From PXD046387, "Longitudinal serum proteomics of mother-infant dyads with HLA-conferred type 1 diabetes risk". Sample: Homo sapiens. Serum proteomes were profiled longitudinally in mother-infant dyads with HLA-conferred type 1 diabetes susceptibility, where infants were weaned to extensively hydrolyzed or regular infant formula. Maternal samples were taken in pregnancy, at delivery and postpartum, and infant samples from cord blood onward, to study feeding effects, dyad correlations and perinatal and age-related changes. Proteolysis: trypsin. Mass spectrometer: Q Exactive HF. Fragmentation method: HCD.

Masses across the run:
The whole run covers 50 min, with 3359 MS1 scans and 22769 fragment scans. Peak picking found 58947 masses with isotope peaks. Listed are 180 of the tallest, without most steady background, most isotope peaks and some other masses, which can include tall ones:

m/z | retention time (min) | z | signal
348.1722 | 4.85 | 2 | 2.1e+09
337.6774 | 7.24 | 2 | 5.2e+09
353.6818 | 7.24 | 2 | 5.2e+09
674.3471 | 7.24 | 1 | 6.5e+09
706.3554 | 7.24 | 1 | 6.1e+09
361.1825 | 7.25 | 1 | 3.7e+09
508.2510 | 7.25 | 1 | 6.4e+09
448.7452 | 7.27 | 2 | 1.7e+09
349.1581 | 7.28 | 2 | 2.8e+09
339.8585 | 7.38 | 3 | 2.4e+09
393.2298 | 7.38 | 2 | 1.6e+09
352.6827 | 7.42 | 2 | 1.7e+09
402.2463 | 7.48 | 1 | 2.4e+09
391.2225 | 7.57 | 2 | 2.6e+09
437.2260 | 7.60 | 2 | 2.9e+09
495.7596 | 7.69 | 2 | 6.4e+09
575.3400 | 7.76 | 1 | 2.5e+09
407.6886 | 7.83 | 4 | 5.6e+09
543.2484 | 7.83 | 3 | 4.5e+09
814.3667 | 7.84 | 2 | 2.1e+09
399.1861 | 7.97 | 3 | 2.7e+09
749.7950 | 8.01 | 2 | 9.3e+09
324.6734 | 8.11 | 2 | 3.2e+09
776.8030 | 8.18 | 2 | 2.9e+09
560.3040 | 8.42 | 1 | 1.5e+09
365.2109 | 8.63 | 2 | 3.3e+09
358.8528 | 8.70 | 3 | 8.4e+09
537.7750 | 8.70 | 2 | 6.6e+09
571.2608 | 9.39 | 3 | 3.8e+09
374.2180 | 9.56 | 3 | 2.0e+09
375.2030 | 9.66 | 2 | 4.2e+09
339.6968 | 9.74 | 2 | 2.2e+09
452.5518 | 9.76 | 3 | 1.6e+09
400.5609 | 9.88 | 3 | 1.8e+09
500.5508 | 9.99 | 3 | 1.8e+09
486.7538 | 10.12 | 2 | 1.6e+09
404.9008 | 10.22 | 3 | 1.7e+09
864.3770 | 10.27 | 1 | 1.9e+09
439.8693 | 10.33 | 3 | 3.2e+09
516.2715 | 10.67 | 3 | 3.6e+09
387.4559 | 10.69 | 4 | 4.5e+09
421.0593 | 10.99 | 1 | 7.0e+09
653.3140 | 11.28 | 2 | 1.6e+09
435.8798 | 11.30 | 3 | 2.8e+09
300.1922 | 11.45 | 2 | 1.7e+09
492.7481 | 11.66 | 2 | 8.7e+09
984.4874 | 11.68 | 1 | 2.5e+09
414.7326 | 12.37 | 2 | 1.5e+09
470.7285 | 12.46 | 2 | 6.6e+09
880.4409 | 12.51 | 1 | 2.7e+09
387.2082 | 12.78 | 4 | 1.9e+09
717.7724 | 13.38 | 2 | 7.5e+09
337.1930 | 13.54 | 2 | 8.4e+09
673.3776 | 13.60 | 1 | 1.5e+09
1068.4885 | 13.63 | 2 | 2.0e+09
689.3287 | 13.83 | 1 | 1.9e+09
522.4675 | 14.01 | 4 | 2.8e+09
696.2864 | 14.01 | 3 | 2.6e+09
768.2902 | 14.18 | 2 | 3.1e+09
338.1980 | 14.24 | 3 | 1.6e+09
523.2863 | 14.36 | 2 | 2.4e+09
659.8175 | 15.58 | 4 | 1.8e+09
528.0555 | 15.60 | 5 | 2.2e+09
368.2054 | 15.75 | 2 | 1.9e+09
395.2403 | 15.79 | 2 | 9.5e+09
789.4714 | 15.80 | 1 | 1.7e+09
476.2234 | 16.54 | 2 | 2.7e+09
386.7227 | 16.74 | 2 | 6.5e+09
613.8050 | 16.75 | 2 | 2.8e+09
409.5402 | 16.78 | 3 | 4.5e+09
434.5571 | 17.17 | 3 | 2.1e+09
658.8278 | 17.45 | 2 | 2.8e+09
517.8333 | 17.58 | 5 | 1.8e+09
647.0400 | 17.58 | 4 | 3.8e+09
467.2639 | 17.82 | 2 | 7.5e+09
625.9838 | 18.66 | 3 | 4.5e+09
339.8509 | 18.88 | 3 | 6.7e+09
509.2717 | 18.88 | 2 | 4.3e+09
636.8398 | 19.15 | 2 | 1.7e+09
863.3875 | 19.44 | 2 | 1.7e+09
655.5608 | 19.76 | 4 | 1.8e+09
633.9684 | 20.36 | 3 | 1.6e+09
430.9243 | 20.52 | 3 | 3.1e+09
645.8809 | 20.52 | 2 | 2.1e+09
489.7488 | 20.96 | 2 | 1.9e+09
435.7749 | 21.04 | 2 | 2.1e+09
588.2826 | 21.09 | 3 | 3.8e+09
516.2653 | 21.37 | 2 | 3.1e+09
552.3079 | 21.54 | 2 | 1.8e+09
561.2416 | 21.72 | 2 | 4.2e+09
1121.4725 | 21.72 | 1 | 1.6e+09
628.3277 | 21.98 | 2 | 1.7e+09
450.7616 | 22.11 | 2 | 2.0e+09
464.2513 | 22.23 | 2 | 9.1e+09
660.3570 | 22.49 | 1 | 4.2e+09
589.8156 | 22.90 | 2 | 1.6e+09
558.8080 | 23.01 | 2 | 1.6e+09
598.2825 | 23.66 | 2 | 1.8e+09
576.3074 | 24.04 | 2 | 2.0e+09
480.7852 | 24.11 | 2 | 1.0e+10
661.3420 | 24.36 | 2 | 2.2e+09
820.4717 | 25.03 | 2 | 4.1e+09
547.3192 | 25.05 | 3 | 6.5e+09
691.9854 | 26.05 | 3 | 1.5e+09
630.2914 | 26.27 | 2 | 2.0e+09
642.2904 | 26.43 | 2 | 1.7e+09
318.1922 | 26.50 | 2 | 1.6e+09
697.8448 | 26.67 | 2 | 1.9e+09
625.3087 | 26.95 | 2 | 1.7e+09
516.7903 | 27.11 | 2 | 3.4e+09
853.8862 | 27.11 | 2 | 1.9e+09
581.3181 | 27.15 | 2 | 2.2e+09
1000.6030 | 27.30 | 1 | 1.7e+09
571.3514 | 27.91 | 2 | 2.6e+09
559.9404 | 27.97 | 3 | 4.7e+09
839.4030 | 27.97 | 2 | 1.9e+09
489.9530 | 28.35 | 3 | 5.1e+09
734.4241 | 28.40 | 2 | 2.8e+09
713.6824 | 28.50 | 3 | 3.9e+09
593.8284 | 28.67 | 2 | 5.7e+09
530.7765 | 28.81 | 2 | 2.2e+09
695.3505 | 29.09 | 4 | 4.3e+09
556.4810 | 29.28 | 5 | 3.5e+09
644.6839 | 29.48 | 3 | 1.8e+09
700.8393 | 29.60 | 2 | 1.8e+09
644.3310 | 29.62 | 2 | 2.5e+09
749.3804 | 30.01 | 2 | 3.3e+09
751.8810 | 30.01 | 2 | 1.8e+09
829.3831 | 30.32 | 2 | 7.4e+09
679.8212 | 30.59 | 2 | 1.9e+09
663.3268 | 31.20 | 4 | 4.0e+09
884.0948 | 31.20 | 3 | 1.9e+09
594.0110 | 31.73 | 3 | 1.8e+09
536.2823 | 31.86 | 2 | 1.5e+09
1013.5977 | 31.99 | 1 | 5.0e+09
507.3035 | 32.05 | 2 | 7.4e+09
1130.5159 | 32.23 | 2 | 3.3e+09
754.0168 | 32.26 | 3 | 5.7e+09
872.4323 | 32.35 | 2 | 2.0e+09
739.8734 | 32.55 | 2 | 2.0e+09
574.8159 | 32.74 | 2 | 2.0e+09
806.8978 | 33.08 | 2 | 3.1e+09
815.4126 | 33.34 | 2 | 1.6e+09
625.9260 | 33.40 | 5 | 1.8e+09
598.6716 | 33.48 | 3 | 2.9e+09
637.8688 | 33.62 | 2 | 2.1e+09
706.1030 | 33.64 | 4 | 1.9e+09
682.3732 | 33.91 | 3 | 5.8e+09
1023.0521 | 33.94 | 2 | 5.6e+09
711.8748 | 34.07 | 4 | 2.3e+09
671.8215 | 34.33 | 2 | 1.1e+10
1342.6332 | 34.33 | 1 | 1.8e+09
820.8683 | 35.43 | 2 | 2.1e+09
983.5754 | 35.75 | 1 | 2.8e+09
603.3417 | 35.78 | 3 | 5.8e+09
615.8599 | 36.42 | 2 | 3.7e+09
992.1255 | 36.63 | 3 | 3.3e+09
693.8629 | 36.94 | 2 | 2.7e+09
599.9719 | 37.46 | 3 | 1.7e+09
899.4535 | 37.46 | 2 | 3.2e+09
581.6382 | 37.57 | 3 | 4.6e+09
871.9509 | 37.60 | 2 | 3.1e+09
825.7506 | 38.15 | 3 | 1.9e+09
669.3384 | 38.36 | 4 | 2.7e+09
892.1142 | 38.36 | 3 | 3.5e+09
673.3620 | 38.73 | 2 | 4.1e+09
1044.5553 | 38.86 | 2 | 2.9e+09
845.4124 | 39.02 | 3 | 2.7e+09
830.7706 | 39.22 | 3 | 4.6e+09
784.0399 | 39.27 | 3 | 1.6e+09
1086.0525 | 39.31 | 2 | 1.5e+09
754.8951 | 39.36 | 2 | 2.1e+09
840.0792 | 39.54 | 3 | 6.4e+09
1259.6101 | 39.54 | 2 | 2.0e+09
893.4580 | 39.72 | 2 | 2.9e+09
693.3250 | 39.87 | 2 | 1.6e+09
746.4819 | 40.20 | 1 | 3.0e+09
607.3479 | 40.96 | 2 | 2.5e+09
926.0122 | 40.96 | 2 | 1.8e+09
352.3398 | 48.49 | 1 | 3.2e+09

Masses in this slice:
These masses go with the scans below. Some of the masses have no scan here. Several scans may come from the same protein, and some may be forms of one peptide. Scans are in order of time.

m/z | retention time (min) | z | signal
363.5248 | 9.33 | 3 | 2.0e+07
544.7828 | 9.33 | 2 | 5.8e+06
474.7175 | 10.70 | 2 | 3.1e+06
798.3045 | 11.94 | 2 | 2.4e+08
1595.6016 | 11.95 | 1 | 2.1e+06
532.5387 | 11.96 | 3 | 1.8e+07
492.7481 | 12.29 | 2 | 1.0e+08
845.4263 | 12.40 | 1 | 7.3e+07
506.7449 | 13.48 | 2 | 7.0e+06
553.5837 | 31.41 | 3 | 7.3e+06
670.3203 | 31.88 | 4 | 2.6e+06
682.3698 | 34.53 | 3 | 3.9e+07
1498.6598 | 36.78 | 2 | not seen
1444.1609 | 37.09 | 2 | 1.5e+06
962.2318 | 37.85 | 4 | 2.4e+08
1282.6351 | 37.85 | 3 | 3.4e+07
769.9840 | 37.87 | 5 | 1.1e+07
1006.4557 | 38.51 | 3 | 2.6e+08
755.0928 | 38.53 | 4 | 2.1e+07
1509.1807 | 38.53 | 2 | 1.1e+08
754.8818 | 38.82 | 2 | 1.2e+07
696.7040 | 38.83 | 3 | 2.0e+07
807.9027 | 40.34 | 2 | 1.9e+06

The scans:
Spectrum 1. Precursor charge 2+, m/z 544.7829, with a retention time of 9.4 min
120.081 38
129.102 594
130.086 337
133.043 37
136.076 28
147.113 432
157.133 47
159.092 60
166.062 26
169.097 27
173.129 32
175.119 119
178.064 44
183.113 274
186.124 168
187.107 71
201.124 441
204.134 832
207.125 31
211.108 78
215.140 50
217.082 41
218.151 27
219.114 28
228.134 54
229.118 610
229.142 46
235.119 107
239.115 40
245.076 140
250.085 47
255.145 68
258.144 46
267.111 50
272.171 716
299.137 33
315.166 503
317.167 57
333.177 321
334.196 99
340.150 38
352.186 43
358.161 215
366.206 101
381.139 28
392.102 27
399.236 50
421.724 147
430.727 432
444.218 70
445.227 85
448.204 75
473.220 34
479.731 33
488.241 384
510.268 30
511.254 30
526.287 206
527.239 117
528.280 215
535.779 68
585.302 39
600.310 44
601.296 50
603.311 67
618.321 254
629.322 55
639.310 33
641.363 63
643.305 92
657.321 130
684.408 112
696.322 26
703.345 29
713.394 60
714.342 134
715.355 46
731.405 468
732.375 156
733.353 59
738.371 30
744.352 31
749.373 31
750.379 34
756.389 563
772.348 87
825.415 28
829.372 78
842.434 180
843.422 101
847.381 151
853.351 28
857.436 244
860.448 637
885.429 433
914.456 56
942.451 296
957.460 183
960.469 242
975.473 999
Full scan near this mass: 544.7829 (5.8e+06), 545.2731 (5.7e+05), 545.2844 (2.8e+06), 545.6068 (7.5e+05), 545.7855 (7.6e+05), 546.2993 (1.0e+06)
Ranking:
1. LDELR[+14.0157]DEGK, very likely, 90%
Peaks accounted for:
129.102  y1-18
130.086  y1-17
147.113  y1
186.124  y2-18
187.107  y2-17
201.124  a2
204.134  y2
211.108  b2-18
217.082  internal DE-28
229.118  b2
245.076  internal DE
315.166  y3-18
333.177  y3
340.150  b3-18
358.161  b3
366.206  y6(2+)
399.236  internal LR[+14.0157]D
421.724  y7-18(2+)
430.727  y7(2+)
448.204  y4
479.731  y8-17(2+)
488.241  y8(2+)
528.280  internal DELR[+14.0157]
535.779  precursor-18(2+)
600.310  y5-18
601.296  y5-17
618.321  y5
641.363  b5
713.394  y6-18
731.405  y6
738.371  b6-18
756.389  b6
842.434  y7-18
843.422  y7-17
857.436  a7
860.448  y7
885.429  b7
914.456  a8
942.451  b8
957.460  y8-18
975.473  y8

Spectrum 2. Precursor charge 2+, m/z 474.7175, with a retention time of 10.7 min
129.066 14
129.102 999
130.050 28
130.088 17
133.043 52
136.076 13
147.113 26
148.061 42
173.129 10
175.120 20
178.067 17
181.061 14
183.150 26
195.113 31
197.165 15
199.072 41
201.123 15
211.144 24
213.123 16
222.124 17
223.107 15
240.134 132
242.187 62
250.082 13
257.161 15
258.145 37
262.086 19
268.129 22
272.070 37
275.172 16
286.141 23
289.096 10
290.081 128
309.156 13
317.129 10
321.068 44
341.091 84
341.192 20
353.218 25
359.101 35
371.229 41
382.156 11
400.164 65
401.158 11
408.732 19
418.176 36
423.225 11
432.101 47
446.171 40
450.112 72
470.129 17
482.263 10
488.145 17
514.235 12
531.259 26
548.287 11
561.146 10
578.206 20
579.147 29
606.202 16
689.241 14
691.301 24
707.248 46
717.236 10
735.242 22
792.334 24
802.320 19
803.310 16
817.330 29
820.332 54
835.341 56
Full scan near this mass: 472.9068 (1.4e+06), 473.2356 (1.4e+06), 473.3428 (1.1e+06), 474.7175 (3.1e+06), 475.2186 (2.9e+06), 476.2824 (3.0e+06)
Ranking:
1. IKEC[+57.0215]C[+57.0215]E[-18.0106]K, toss-up, 45%
2. LKEC[+57.0215]C[+57.0215]E[-18.0106]K, toss-up, 45%
Fragments explained for the leading candidate:
129.102  y1-18
130.088  y1-17
133.043  imm C(cam)
147.113  y1
240.134  y2-18
242.187  b2
258.145  y2
353.218  b3-18
371.229  b3
400.164  y3-18
418.176  y3
432.101  internal C[+57.0215]C[+57.0215]E[-18.0106]
450.112  internal EC[+57.0215]C[+57.0215]
514.235  b4-17
531.259  b4
561.146  internal EC[+57.0215]C[+57.0215]E[-18.0106]
578.206  y4
689.241  y5-18
707.248  y5
802.320  b6
817.330  y6-18
835.341  y6

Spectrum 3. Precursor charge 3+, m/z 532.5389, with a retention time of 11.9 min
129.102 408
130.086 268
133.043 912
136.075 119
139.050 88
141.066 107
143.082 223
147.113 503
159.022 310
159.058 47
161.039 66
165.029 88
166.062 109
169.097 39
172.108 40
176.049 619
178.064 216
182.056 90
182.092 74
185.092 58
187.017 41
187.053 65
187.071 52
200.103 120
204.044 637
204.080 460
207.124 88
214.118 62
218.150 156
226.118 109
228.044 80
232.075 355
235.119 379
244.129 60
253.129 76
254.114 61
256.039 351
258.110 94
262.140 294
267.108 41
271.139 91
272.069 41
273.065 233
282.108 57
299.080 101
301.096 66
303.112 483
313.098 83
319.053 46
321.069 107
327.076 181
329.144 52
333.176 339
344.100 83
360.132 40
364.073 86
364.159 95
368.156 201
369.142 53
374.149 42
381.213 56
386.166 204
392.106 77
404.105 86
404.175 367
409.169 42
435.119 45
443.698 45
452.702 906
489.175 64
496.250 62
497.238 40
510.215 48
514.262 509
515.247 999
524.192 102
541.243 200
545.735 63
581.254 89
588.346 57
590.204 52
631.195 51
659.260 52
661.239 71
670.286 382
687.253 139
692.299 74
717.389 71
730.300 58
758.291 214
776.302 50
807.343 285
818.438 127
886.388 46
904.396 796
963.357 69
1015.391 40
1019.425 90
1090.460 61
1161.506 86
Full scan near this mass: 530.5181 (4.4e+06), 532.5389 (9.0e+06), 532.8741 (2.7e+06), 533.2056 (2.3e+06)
Ranking:
1. [+43.0058]-C[+57.0215]C[+57.0215]AAADPHEC[+57.0215]YAK, very likely, 90%
Peaks accounted for:
129.102  y1-18
130.086  y1-17
133.043  imm C(cam)
136.075  imm Y
147.113  y1
176.049  a1
204.044  b1
214.118  internal AAA
218.150  y2
258.110  internal AAD
303.112  internal C[+57.0215]AA
329.144  internal AAAD
364.073  b2
364.159  internal PHE
374.149  internal C[+57.0215]AAA
381.213  y3
404.175  y6(2+)
443.698  y7-18(2+)
452.702  y7(2+)
510.215  y8(2+)
524.192  internal PHEC[+57.0215]
541.243  y4
545.735  y9(2+)
581.254  y10(2+)
590.204  internal HEC[+57.0215]Y
670.286  y5
687.253  internal PHEC[+57.0215]Y
758.291  internal PHEC[+57.0215]YA
807.343  y6
886.388  y7-18
904.396  y7
1019.425  y8
1090.460  y9
1161.506  y10

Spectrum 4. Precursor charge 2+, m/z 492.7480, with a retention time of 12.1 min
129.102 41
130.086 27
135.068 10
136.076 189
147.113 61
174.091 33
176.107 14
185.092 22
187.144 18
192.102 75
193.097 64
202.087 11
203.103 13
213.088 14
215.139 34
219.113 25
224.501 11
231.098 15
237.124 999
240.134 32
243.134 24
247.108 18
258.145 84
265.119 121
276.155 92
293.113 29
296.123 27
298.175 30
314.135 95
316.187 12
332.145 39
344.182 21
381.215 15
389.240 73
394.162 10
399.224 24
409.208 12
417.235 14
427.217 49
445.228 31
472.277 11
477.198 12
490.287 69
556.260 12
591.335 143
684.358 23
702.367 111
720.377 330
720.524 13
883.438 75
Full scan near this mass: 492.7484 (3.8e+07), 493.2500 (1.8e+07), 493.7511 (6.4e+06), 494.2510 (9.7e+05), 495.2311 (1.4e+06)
Ranking:
1. TYETTLEK, near certain, 99%
Peaks accounted for:
129.102  y1-18
130.086  y1-17
136.076  imm Y
147.113  y1
185.092  internal TT-18
187.144  internal TL-28
203.103  internal TT
213.088  internal ET-18
215.139  internal TL
231.098  internal ET
237.124  a2
243.134  internal LE
247.108  b2-18
258.145  y2-18
265.119  b2
276.155  y2
293.113  internal YE
298.175  internal TTL-18
314.135  internal ETT-18
316.187  internal TTL
332.145  internal ETT
344.182  internal TLE
389.240  y3
394.162  b3
445.228  internal ETTL
472.277  y4-18
477.198  b4-18
490.287  y4
591.335  y5
702.367  y6-18
720.377  y6
883.438  y7

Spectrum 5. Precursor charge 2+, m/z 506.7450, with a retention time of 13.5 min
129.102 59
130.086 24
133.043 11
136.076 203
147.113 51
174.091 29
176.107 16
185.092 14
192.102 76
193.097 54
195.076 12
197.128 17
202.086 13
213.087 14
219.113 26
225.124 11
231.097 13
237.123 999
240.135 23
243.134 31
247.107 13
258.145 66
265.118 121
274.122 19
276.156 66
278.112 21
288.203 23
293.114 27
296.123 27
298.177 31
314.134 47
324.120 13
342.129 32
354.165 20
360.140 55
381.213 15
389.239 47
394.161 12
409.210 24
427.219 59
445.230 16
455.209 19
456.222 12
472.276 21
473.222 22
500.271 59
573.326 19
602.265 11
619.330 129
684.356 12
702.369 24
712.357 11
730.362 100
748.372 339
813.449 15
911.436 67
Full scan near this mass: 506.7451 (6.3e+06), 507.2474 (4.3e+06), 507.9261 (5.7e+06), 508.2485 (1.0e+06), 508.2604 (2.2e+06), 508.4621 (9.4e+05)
Relative to scan 4, this peptide measures about 27.99 Da heavier. The peaks in common include scan 4's b2, b3, y1, y2 and y3. Shifted by that mass: scan 4's y5 to 619.330, y6 to 748.372, y7 to 911.436.
Ranking:
1. TYET[+27.9949]TLEK, toss-up, 55%
2. TYETT[+27.9949]LEK, long shot, 35%
Fragments explained for the leading candidate:
129.102  y1-18
130.086  y1-17
136.076  imm Y
147.113  y1
213.087  internal T[+27.9949]T-18
225.124  internal LE-18
231.097  internal T[+27.9949]T
237.123  a2
243.134  internal LE
247.107  b2-18
258.145  y2-18
265.118  b2
276.156  y2
293.114  internal YE
342.129  internal ET[+27.9949]T-18
360.140  internal ET[+27.9949]T
389.239  y3
394.161  b3
456.222  y7(2+)
472.276  y4-18
473.222  internal ET[+27.9949]TL
619.330  y5
730.362  y6-18
748.372  y6
911.436  y7

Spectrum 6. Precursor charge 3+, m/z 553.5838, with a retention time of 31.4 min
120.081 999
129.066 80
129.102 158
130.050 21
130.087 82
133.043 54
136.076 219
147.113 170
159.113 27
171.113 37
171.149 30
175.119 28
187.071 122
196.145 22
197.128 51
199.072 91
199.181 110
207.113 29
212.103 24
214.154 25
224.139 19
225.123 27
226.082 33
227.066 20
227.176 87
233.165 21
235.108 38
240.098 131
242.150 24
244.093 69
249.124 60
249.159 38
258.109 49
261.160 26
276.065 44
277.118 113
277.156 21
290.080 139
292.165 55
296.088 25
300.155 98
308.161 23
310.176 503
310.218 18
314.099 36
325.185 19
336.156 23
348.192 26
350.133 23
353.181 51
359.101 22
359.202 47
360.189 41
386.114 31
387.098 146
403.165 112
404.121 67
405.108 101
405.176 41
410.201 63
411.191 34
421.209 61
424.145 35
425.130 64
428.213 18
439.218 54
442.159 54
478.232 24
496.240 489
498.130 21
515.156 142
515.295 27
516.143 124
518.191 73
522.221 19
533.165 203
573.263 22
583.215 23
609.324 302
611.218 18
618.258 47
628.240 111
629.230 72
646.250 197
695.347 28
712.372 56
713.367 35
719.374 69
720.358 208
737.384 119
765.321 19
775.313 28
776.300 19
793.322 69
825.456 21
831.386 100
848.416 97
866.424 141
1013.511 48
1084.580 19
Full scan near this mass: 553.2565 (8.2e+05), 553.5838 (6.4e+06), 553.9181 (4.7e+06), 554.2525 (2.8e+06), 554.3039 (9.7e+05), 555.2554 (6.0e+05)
Ranking:
1. QN[+0.9840]C[+57.0215]ELFEQLGEYK, near certain, 98%
Peaks accounted for:
120.081  imm F
129.102  y1-18
130.087  y1-17
133.043  imm C(cam)
136.076  imm Y
147.113  y1
171.113  internal LG
187.071  internal GE
214.154  internal QL-28
226.082  b2-18
227.066  b2-17
233.165  internal LF-28
240.098  internal EQ-18
242.150  internal QL
244.093  b2
249.124  internal FE-28
258.109  internal EQ
261.160  internal LF
276.065  internal N[+0.9840]C[+57.0215]
277.118  internal FE
290.080  internal C[+57.0215]E
292.165  y2-18
300.155  internal LGE
310.176  y2
350.133  internal GEY
360.189  y6-18(2+)
386.114  b3-18
387.098  b3-17
403.165  internal C[+57.0215]EL
404.121  b3
405.108  internal N[+0.9840]C[+57.0215]E
405.176  internal FEQ
421.209  y3-18
428.213  internal EQLG
439.218  y3
478.232  y4-18
496.240  y4
515.156  b4-18
516.143  b4-17
518.191  internal N[+0.9840]C[+57.0215]EL
533.165  b4
609.324  y5
618.258  a5
628.240  b5-18
646.250  b5
719.374  y6-18
720.358  y6-17
737.384  y6
765.321  a6
775.313  b6-18
793.322  b6
848.416  y7-18
866.424  y7

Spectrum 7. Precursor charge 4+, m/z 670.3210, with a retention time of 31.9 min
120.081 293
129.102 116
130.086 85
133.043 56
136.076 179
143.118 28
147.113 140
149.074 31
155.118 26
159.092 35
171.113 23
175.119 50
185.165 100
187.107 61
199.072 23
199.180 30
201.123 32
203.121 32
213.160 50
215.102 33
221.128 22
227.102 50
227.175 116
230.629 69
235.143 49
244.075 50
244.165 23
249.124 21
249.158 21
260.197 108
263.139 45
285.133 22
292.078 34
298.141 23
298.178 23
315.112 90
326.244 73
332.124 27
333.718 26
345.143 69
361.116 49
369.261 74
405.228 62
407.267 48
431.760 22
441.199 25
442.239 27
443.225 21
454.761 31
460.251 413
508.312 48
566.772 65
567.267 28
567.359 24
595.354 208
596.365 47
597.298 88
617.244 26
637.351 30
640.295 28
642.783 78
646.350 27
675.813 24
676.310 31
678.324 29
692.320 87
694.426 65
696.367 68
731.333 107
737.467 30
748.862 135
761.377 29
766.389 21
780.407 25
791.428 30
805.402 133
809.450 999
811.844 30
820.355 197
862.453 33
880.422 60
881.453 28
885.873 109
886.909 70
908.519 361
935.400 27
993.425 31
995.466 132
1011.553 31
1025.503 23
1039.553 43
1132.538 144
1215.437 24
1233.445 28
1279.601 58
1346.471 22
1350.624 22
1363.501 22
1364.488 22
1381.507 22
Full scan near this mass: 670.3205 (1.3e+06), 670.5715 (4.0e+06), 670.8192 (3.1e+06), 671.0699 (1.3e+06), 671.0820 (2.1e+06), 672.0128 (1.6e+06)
Ranking:
1. LVRPEVDVMC[+57.0215]T[+27.9949]AFHDNEETFLK, very likely, 90%
Peaks accounted for:
120.081  imm F
129.102  y1-18
130.086  y1-17
133.043  imm C(cam)
147.113  y1
185.165  a2
187.107  internal VD-28
213.160  b2
215.102  internal VD
221.128  internal TF-28
227.102  internal PE
249.124  internal TF
260.197  y2
285.133  internal FH
292.078  internal MC[+57.0215]
298.178  b5(2+)
361.116  internal C[+57.0215]T[+27.9949]A
369.261  b3
405.228  b7(2+)
407.267  y3
441.199  internal PEVD
454.761  b8(2+)
508.312  y4
566.772  y9(2+)
567.359  a5
595.354  b5
637.351  y5
640.295  y10(2+)
675.813  y11(2+)
676.310  y11(2+) M+1
694.426  b6
731.333  y12-18(2+)
766.389  y6
791.428  b7-18
809.450  b7
811.844  y13-17(2+)
820.355  y13(2+)
885.873  y14(2+)
908.519  b8
935.400  y15(2+)
995.466  y8
1039.553  b9
1132.538  y9
1279.601  y10
1350.624  y11

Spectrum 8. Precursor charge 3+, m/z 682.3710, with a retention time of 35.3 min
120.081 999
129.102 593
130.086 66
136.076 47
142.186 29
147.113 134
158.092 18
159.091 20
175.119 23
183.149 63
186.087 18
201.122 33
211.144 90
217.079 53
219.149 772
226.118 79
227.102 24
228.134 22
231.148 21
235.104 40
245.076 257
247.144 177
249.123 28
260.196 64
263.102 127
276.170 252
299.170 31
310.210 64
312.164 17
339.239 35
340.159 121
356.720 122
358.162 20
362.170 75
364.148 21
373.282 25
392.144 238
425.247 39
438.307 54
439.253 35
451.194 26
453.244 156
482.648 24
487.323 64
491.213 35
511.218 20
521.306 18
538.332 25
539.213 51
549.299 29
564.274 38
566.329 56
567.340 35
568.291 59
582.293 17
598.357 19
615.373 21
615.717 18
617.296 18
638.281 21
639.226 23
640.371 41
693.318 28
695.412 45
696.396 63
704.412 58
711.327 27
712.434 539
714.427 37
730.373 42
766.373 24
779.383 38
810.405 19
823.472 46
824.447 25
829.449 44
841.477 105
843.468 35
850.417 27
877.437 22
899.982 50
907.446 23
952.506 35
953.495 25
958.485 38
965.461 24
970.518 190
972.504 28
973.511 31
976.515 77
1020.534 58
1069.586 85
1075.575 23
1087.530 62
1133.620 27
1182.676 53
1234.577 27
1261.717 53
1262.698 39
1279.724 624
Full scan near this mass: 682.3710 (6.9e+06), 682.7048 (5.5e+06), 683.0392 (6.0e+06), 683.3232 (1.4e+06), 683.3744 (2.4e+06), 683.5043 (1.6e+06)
Ranking:
1. VFDEFKPLVEEPQNLIK, near certain, 99%
Peaks accounted for:
120.081  imm F
129.102  y1-18
130.086  y1-17
147.113  y1
183.149  internal PL-28
211.144  internal PL
217.079  internal DE-28
219.149  a2
226.118  internal PQ
227.102  internal EP
228.134  internal NL
245.076  internal DE
247.144  b2
260.196  y2
263.102  internal FD
276.170  internal FK
310.210  internal PLV
339.239  internal KPL
340.159  internal PQN
356.720  y6(2+)
358.162  internal VEE
362.170  b3
373.282  y3
392.144  internal FDE
438.307  internal KPLV
439.253  internal PLVE
453.244  internal PQNL
487.323  y4
491.213  b4
539.213  internal FDEF
566.329  internal PQNLI
598.357  y5-17
638.281  b5
640.371  y11(2+)
695.412  y6-17
704.412  y12(2+)
712.434  y6
766.373  b6
823.472  y7-18
824.447  y7-17
841.477  y7
899.982  y15(2+)
952.506  y8-18
953.495  y8-17
970.518  y8
973.511  y16(2+)
976.515  b8
1069.586  y9
1075.575  b9
1182.676  y10
1261.717  y11-18
1262.698  y11-17
1279.724  y11

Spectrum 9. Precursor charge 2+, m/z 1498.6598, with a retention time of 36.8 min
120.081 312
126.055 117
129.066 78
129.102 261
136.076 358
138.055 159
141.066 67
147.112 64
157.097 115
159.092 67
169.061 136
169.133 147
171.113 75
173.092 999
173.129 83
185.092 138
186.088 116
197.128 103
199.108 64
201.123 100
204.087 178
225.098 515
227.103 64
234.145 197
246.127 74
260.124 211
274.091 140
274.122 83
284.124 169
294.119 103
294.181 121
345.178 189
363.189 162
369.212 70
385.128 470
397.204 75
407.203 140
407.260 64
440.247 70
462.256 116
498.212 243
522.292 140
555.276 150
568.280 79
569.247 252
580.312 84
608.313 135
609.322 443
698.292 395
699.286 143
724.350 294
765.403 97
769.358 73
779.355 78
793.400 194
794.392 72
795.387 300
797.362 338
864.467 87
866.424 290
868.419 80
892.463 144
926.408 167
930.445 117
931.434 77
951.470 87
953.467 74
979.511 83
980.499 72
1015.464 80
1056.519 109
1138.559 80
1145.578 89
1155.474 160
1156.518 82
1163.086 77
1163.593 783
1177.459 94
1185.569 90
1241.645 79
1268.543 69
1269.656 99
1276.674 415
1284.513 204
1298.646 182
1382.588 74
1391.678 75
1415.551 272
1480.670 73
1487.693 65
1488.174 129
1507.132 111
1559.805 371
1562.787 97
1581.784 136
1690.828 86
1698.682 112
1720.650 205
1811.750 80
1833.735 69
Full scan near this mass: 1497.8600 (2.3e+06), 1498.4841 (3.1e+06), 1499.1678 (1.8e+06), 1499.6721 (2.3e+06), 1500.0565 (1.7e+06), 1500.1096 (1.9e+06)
Ranking:
1. SHC[+57.0215]IAEVENDEMPADLPSLAADFVESK + a sodium ion in place of a proton (+21.982 Da) (site open), very likely, 90%
Peaks accounted for:
120.081  imm F
129.102  y1-18
147.112  y1
157.097  internal PS-28
173.129  internal SL-28
185.092  internal PS
201.123  internal SL
225.098  b2
234.145  y2
246.127  internal C[+57.0215]I-28
274.122  internal C[+57.0215]I
284.124  internal PAD
345.178  y3-18
363.189  y3
369.212  internal PSLA
385.128  b3
440.247  internal PSLAA
462.256  y4
498.212  b4
555.276  internal PSLAAD
569.247  b5
609.322  y5
698.292  b6
724.350  y6
779.355  b7-18
795.387  y7
797.362  b7
866.424  y8
926.408  b8
979.511  y9
1145.578  y11-18
1155.474  b10
1163.593  y11
1276.674  y12
1559.805  y15
1690.828  y16
1720.650  b15
1833.735  b16

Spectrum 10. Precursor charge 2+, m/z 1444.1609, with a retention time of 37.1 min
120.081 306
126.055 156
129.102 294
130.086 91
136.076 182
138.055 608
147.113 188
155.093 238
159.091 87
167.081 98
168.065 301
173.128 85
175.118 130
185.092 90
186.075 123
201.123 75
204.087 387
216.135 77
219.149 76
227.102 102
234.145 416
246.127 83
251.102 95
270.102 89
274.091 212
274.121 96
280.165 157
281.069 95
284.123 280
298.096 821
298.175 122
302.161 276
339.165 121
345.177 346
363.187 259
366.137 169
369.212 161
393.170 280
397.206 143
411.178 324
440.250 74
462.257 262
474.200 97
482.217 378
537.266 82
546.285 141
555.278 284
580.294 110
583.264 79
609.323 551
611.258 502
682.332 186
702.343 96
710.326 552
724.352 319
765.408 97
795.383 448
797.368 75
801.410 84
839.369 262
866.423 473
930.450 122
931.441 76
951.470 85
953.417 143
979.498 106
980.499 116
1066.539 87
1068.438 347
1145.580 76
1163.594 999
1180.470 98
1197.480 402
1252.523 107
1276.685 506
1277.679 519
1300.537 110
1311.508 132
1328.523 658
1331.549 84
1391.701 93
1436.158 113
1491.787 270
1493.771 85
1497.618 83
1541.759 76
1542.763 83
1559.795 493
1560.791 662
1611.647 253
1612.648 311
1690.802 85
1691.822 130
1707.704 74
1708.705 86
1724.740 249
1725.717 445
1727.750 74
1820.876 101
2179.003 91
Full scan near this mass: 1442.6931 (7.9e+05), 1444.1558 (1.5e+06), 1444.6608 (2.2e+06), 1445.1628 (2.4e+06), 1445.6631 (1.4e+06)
Compared with scan 9, the neutral mass is about 109.00 Da lighter. Recurring here: scan 9's y5, y6, y7, y8, y9, y11, y12 and y15. Shifted by that mass: scan 9's b15 to 1611.647 (b14 here), b16 to 1724.740 (b15 here).
Ranking:
1. HC[+57.0215]IAEVENDEMPADLPSLAADFVESK, near certain, 99%
Peaks accounted for:
120.081  imm F
129.102  y1-18
130.086  y1-17
147.113  y1
167.081  internal PS-18
173.128  internal SL-28
185.092  internal PS
201.123  internal SL
216.135  y2-18
234.145  y2
246.127  internal C[+57.0215]I-28
270.102  a2
274.121  internal C[+57.0215]I
280.165  internal LPS-18
284.123  internal PAD
298.096  b2
298.175  internal LPS
345.177  y3-18
363.187  y3
369.212  internal PSLA
393.170  b3-18
397.206  internal PADL
411.178  b3
440.250  internal PSLAA
462.257  y4
474.200  internal C[+57.0215]IAE
482.217  b4
555.278  internal PSLAAD
583.264  a5
609.323  y5
611.258  b5
682.332  a6
710.326  b6
724.352  y6
795.383  y7
839.369  b7
866.423  y8
953.417  b8
979.498  y9
980.499  y9 M+1
1066.539  y10
1068.438  b9
1145.580  y11-18
1163.594  y11
1197.480  b10
1276.685  y12
1277.679  y12 M+1
1311.508  b11-17
1328.523  b11
1391.701  y13
1542.763  y15-17
1559.795  y15
1560.791  y15 M+1
1611.647  b14
1612.648  b14 M+1
1707.704  b15-17
1708.705  b15-17 M+1
1724.740  b15

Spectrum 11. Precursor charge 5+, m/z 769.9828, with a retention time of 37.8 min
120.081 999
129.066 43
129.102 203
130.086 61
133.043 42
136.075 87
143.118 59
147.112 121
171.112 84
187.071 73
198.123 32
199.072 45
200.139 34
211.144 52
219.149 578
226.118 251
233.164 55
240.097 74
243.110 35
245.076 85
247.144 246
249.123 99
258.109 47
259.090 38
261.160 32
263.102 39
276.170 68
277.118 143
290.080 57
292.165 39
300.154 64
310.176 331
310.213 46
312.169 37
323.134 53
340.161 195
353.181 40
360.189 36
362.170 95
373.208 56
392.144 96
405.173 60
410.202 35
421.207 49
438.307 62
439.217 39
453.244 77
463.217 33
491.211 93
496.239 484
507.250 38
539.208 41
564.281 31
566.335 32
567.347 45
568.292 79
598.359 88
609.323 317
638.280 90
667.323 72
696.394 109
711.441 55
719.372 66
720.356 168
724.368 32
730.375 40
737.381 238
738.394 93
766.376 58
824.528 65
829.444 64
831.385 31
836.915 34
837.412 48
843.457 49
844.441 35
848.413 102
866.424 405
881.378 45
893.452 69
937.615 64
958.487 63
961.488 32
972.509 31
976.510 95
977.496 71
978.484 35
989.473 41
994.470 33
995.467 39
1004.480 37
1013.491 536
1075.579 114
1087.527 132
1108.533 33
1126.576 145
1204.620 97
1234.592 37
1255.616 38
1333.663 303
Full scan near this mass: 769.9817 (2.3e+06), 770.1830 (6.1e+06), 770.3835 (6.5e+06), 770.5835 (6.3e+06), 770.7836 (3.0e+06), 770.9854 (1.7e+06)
Relative to scan 8, the neutral mass is about 1800.79 Da heavier. The peaks in common include scan 8's b2, b3, b4, b5, b6, b8, b9 and y1.
Ranking:
1. VFDEFKPLVEEPQNLIK[+162.0528]QNC[+57.0215]ELFEQLGEYK, very likely, 85%
2. anything else, long shot, 15%
Peaks accounted for:
120.081  imm F
129.102  y1-18
130.086  y1-17
133.043  imm C(cam)
136.075  imm Y
143.118  internal LG-28
147.112  y1
171.112  internal LG
187.071  internal GE
198.123  internal PQ-28
211.144  internal PL
219.149  a2
226.118  internal PQ
233.164  internal LF-28
240.097  internal EQ-18
243.110  internal QN
245.076  internal DE
247.144  b2
249.123  internal EF-28
258.109  internal EQ
259.090  internal EE
261.160  internal LF
263.102  internal FD
276.170  internal FK
277.118  internal EF
290.080  internal C[+57.0215]E
292.165  y2-18
300.154  internal LGE
310.176  y2
310.213  internal PLV
340.161  internal PQN
360.189  y6-18(2+)
362.170  b3
392.144  internal FDE
405.173  internal FEQ
421.207  y3-18
438.307  internal KPLV
439.217  y3
453.244  internal PQNL
463.217  a4
491.211  b4
496.239  y4
507.250  y8(2+)
609.323  y5
638.280  b5
719.372  y6-18
720.356  y6-17
730.375  b17(3+)
737.381  y6
766.376  b6
836.915  b14(2+)
837.412  b14(2+) M+1
848.413  y7-18
866.424  y7
893.452  b15(2+)
976.510  b8
1013.491  y8
1075.579  b9
1087.527  y16(2+)
1126.576  y9
1204.620  b10
1255.616  y10
1333.663  b11

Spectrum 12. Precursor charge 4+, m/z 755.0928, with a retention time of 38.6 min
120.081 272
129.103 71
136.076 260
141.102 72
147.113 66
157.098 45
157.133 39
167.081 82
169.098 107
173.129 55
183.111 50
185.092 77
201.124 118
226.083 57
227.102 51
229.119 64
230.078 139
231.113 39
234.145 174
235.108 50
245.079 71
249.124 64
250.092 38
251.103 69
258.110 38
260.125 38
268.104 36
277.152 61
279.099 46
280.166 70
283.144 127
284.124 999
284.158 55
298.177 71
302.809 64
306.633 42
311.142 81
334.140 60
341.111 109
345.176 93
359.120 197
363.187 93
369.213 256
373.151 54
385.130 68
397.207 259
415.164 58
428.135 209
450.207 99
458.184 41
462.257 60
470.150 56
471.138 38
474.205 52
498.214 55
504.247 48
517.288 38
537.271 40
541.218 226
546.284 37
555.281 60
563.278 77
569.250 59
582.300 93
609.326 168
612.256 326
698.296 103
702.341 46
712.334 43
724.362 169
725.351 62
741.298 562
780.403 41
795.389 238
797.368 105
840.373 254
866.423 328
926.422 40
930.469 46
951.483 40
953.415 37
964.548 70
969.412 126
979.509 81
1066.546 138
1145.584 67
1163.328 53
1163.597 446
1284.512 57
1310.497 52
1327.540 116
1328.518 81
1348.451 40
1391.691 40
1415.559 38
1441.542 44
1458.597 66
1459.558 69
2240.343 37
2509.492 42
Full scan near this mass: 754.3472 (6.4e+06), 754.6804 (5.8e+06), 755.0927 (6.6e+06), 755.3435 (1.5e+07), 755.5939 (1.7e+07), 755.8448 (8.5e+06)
Against scan 9, this peptide measures about 21.04 Da heavier. Recurring here: that scan's y3, y4, y5, y6, y7, y8, y9 and y11.
Ranking:
1. [+43.0058]-SHC[+57.0215]IAEVENDEMPADLPSLAADFVESK, very likely, 90%
Peaks accounted for:
120.081  imm F
129.103  y1-18
141.102  internal PA-28
147.113  y1
157.098  internal PS-28
167.081  internal PS-18
169.098  internal PA
173.129  internal SL-28
183.111  internal SL-18
185.092  internal PS
201.124  internal SL
229.119  internal EV
230.078  internal ND
234.145  y2
245.079  internal DE
250.092  b2-18
258.110  internal AAD
268.104  b2
280.166  internal LPS-18
284.124  internal PAD
298.177  internal LPS
306.633  b5(2+)
334.140  internal ADF
341.111  internal END-18
345.176  y3-18
359.120  internal END
363.187  y3
369.213  internal PSLA
397.207  internal PADL
415.164  internal MPAD
428.135  b3
462.257  y4
474.205  internal C[+57.0215]IAE
541.218  b4
555.281  internal PSLAAD
582.300  y11(2+)
609.326  y5
612.256  b5
724.362  y6
741.298  b6
780.403  y15(2+)
795.389  y7
840.373  b7
866.423  y8
969.412  b8
979.509  y9
1066.546  y10
1145.584  y11-18
1163.597  y11
1310.497  b11-17
1327.540  b11
1391.691  y13
1441.542  b12-17

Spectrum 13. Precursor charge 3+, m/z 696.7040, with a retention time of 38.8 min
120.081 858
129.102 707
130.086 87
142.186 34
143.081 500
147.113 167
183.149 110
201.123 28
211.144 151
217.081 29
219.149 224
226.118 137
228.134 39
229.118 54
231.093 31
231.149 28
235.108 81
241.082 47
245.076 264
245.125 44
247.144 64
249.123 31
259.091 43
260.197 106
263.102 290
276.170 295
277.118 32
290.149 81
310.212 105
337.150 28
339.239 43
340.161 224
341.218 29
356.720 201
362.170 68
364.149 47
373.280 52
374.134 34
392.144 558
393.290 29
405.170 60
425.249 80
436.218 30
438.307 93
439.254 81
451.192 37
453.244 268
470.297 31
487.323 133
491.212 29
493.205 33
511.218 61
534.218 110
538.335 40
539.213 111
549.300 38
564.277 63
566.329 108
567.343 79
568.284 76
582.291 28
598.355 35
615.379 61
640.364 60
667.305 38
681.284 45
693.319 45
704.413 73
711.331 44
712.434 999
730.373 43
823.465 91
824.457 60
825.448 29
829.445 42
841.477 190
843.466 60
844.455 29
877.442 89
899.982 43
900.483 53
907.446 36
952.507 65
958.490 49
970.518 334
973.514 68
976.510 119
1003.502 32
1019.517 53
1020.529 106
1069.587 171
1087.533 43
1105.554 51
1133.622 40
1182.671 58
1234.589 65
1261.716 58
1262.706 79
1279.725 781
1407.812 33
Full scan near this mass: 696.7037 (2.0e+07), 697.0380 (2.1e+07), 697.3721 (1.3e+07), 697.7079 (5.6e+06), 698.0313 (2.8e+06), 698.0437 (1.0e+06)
Compared with scan 8, this peptide measures about 43.00 Da heavier. Shared peaks include scan 8's y8, y9, y10, y11, y11(2+), y12(2+), y15(2+) and y16(2+). Moved by the same mass: scan 8's b2 to 290.149, b4 to 534.218, b5 to 681.284, b8 to 1019.517.
Ranking:
1. [+43.0058]-VFDEFKPLVEEPQNLIK, very likely, 90%
Peaks accounted for:
120.081  imm F
129.102  y1-18
130.086  y1-17
143.081  b1
147.113  y1
183.149  internal PL-28
201.123  internal VE-28
211.144  internal PL
217.081  internal DE-28
226.118  internal PQ
228.134  internal NL
229.118  internal VE
235.108  internal FD-28
241.082  internal EE-18
245.076  internal DE
249.123  internal EF-28
259.091  internal EE
260.197  y2
263.102  internal FD
276.170  internal FK
277.118  internal EF
290.149  b2
310.212  internal PLV
339.239  internal KPL
340.161  internal PQN
341.218  internal NLI
356.720  y6(2+)
373.280  y3
374.134  internal FDE-18
392.144  internal FDE
438.307  internal KPLV
439.254  internal PLVE
453.244  internal PQNL
470.297  y4-17
487.323  y4
534.218  b4
539.213  internal FDEF
566.329  internal PQNLI
598.355  y5-17
615.379  y5
640.364  y11(2+)
681.284  b5
704.413  y12(2+)
712.434  y6
823.465  y7-18
824.457  y7-17
841.477  y7
899.982  y15(2+)
900.483  y15(2+) M+1
952.507  y8-18
970.518  y8
973.514  y16(2+)
1019.517  b8
1069.587  y9
1182.671  y10
1261.716  y11-18
1262.706  y11-17
1279.725  y11
1407.812  y12

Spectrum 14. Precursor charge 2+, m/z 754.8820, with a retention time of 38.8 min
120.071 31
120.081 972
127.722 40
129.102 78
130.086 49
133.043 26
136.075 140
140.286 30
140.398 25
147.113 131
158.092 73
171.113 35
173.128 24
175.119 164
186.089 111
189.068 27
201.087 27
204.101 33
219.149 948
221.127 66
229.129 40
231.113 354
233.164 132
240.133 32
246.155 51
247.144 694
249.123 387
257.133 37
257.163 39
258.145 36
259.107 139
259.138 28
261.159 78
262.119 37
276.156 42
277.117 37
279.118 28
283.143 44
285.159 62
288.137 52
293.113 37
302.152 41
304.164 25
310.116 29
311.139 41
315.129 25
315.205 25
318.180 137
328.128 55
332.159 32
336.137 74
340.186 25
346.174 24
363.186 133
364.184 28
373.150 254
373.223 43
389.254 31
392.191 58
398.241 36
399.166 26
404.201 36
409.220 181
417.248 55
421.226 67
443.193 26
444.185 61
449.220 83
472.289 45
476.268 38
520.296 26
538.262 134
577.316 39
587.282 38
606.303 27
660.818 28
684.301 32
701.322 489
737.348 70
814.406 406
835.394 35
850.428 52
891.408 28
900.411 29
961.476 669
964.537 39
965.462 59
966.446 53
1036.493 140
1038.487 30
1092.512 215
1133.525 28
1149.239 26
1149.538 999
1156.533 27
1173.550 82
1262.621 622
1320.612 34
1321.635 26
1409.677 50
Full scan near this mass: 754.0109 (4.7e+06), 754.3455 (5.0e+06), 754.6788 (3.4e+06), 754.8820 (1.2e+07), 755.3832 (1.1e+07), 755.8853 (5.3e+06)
Ranking:
1. VFLGMFLYEYAR, near certain, 99%
Peaks accounted for:
120.081  imm F
136.075  imm Y
158.092  y1-17
171.113  internal LG
175.119  y1
189.068  internal GM
219.149  a2
229.129  b2-18
233.164  internal FL-28
246.155  y2
247.144  b2
261.159  internal FL
279.118  internal MF
293.113  internal YE
302.152  internal LGM
318.180  internal FLG
336.137  internal GMF
389.254  a4
392.191  y3-17
409.220  y3
417.248  b4
449.220  internal FLGM
538.262  y4
684.301  y5-17
701.322  y5
814.406  y6
961.476  y7
1092.512  y8
1149.538  y9
1262.621  y10
1409.677  y11

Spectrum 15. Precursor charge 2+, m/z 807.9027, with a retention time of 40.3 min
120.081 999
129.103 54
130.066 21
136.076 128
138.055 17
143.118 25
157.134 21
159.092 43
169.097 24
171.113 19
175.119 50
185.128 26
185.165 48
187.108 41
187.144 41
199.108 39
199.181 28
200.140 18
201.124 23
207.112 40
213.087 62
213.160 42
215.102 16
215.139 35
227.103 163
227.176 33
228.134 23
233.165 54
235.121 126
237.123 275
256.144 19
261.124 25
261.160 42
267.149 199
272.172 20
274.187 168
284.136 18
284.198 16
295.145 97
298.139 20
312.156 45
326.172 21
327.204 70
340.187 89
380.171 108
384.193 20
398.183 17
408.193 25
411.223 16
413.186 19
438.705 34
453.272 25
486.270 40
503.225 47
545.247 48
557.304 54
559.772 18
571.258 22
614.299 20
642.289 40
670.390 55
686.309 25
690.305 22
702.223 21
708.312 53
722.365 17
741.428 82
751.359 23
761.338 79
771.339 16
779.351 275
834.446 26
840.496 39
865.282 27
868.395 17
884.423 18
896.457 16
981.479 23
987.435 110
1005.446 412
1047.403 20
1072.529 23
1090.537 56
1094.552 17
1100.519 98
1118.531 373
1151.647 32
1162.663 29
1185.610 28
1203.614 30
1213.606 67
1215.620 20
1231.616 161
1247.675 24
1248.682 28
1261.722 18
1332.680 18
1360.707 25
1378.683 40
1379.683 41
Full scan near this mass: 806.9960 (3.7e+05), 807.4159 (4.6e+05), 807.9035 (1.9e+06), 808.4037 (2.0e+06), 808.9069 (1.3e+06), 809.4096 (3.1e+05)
Ranking:
1. HPYFYAPELLFFA, near certain, 99%
Peaks accounted for:
120.081  imm F
136.076  imm Y
169.097  internal AP
199.108  internal PE-28
199.181  internal LL-28
227.103  internal PE
227.176  internal LL
233.165  internal LF-28
235.121  b2
237.123  y2
261.124  internal PY
261.160  internal LF
267.149  internal FF-28
295.145  internal FF
298.139  internal APE
340.187  internal PEL
380.171  b3-18
384.193  y3
398.183  b3
408.193  internal PYF
411.223  internal APEL
438.705  b7(2+)
453.272  internal PELL
503.225  b8(2+)
545.247  b4
559.772  b9(2+)
571.258  internal PYFY
642.289  internal PYFYA
690.305  b5-18
708.312  b5
751.359  a6
761.338  b6-18
779.351  b6
987.435  b8-18
1005.446  b8
1090.537  a9
1100.519  b9-18
1118.531  b9
1203.614  a10
1213.606  b10-18
1231.616  b10
1378.683  b11
1379.683  b11 M+1

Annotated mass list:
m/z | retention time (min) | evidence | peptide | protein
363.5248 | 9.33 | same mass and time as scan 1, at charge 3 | LDELR[+14.0157]DEGK | ALB
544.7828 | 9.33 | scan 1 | LDELR[+14.0157]DEGK | ALB
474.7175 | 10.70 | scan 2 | IKEC[+57.0215]C[+57.0215]E[-18.0106]K (I or L uncertain) | ALB (or a close relative)
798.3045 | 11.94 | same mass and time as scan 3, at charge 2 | [+43.0058]-C[+57.0215]C[+57.0215]AAADPHEC[+57.0215]YAK | ALB
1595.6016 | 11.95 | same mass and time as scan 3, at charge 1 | [+43.0058]-C[+57.0215]C[+57.0215]AAADPHEC[+57.0215]YAK | ALB
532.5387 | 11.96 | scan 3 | [+43.0058]-C[+57.0215]C[+57.0215]AAADPHEC[+57.0215]YAK | ALB
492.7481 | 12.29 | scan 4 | TYETTLEK | ALB
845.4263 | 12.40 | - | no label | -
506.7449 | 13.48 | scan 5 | TYET[+27.9949]TLEK (site uncertain) | ALB
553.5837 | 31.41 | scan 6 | QN[+0.9840]C[+57.0215]ELFEQLGEYK | ALB
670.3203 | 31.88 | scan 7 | LVRPEVDVMC[+57.0215]T[+27.9949]AFHDNEETFLK | ALB
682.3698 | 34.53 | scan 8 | VFDEFKPLVEEPQNLIK | ALB
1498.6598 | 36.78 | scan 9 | SHC[+57.0215]IAEVENDEMPADLPSLAADFVESK, carrying a sodium ion in place of a proton (+21.982 Da) at an undetermined site | ALB
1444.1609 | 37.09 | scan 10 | HC[+57.0215]IAEVENDEMPADLPSLAADFVESK | ALB
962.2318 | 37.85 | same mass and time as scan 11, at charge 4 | VFDEFKPLVEEPQNLIK[+162.0528]QNC[+57.0215]ELFEQLGEYK | ALB
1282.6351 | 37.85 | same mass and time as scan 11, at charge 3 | VFDEFKPLVEEPQNLIK[+162.0528]QNC[+57.0215]ELFEQLGEYK | ALB
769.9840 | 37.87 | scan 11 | VFDEFKPLVEEPQNLIK[+162.0528]QNC[+57.0215]ELFEQLGEYK | ALB
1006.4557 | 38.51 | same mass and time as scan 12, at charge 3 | [+43.0058]-SHC[+57.0215]IAEVENDEMPADLPSLAADFVESK | ALB
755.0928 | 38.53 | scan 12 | [+43.0058]-SHC[+57.0215]IAEVENDEMPADLPSLAADFVESK | ALB
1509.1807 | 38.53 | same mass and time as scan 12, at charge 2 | [+43.0058]-SHC[+57.0215]IAEVENDEMPADLPSLAADFVESK | ALB
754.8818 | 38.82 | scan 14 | VFLGMFLYEYAR | ALB
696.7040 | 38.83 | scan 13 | [+43.0058]-VFDEFKPLVEEPQNLIK | ALB
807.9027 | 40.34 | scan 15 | HPYFYAPELLFFA | ALB

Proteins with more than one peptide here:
- Scans 1, 2, 3, 4, 5, 6, 7, 8, 9, 10, 11, 12, 13, 14 and 15: 12 peptides of Albumin (ALB, P02768). These scans cover residues 139-160, 170-182, 206-214, 299-305, 311-337, 349-360 and 376-426 of its 609 residues. 1 of the peptides could also come from a close relative.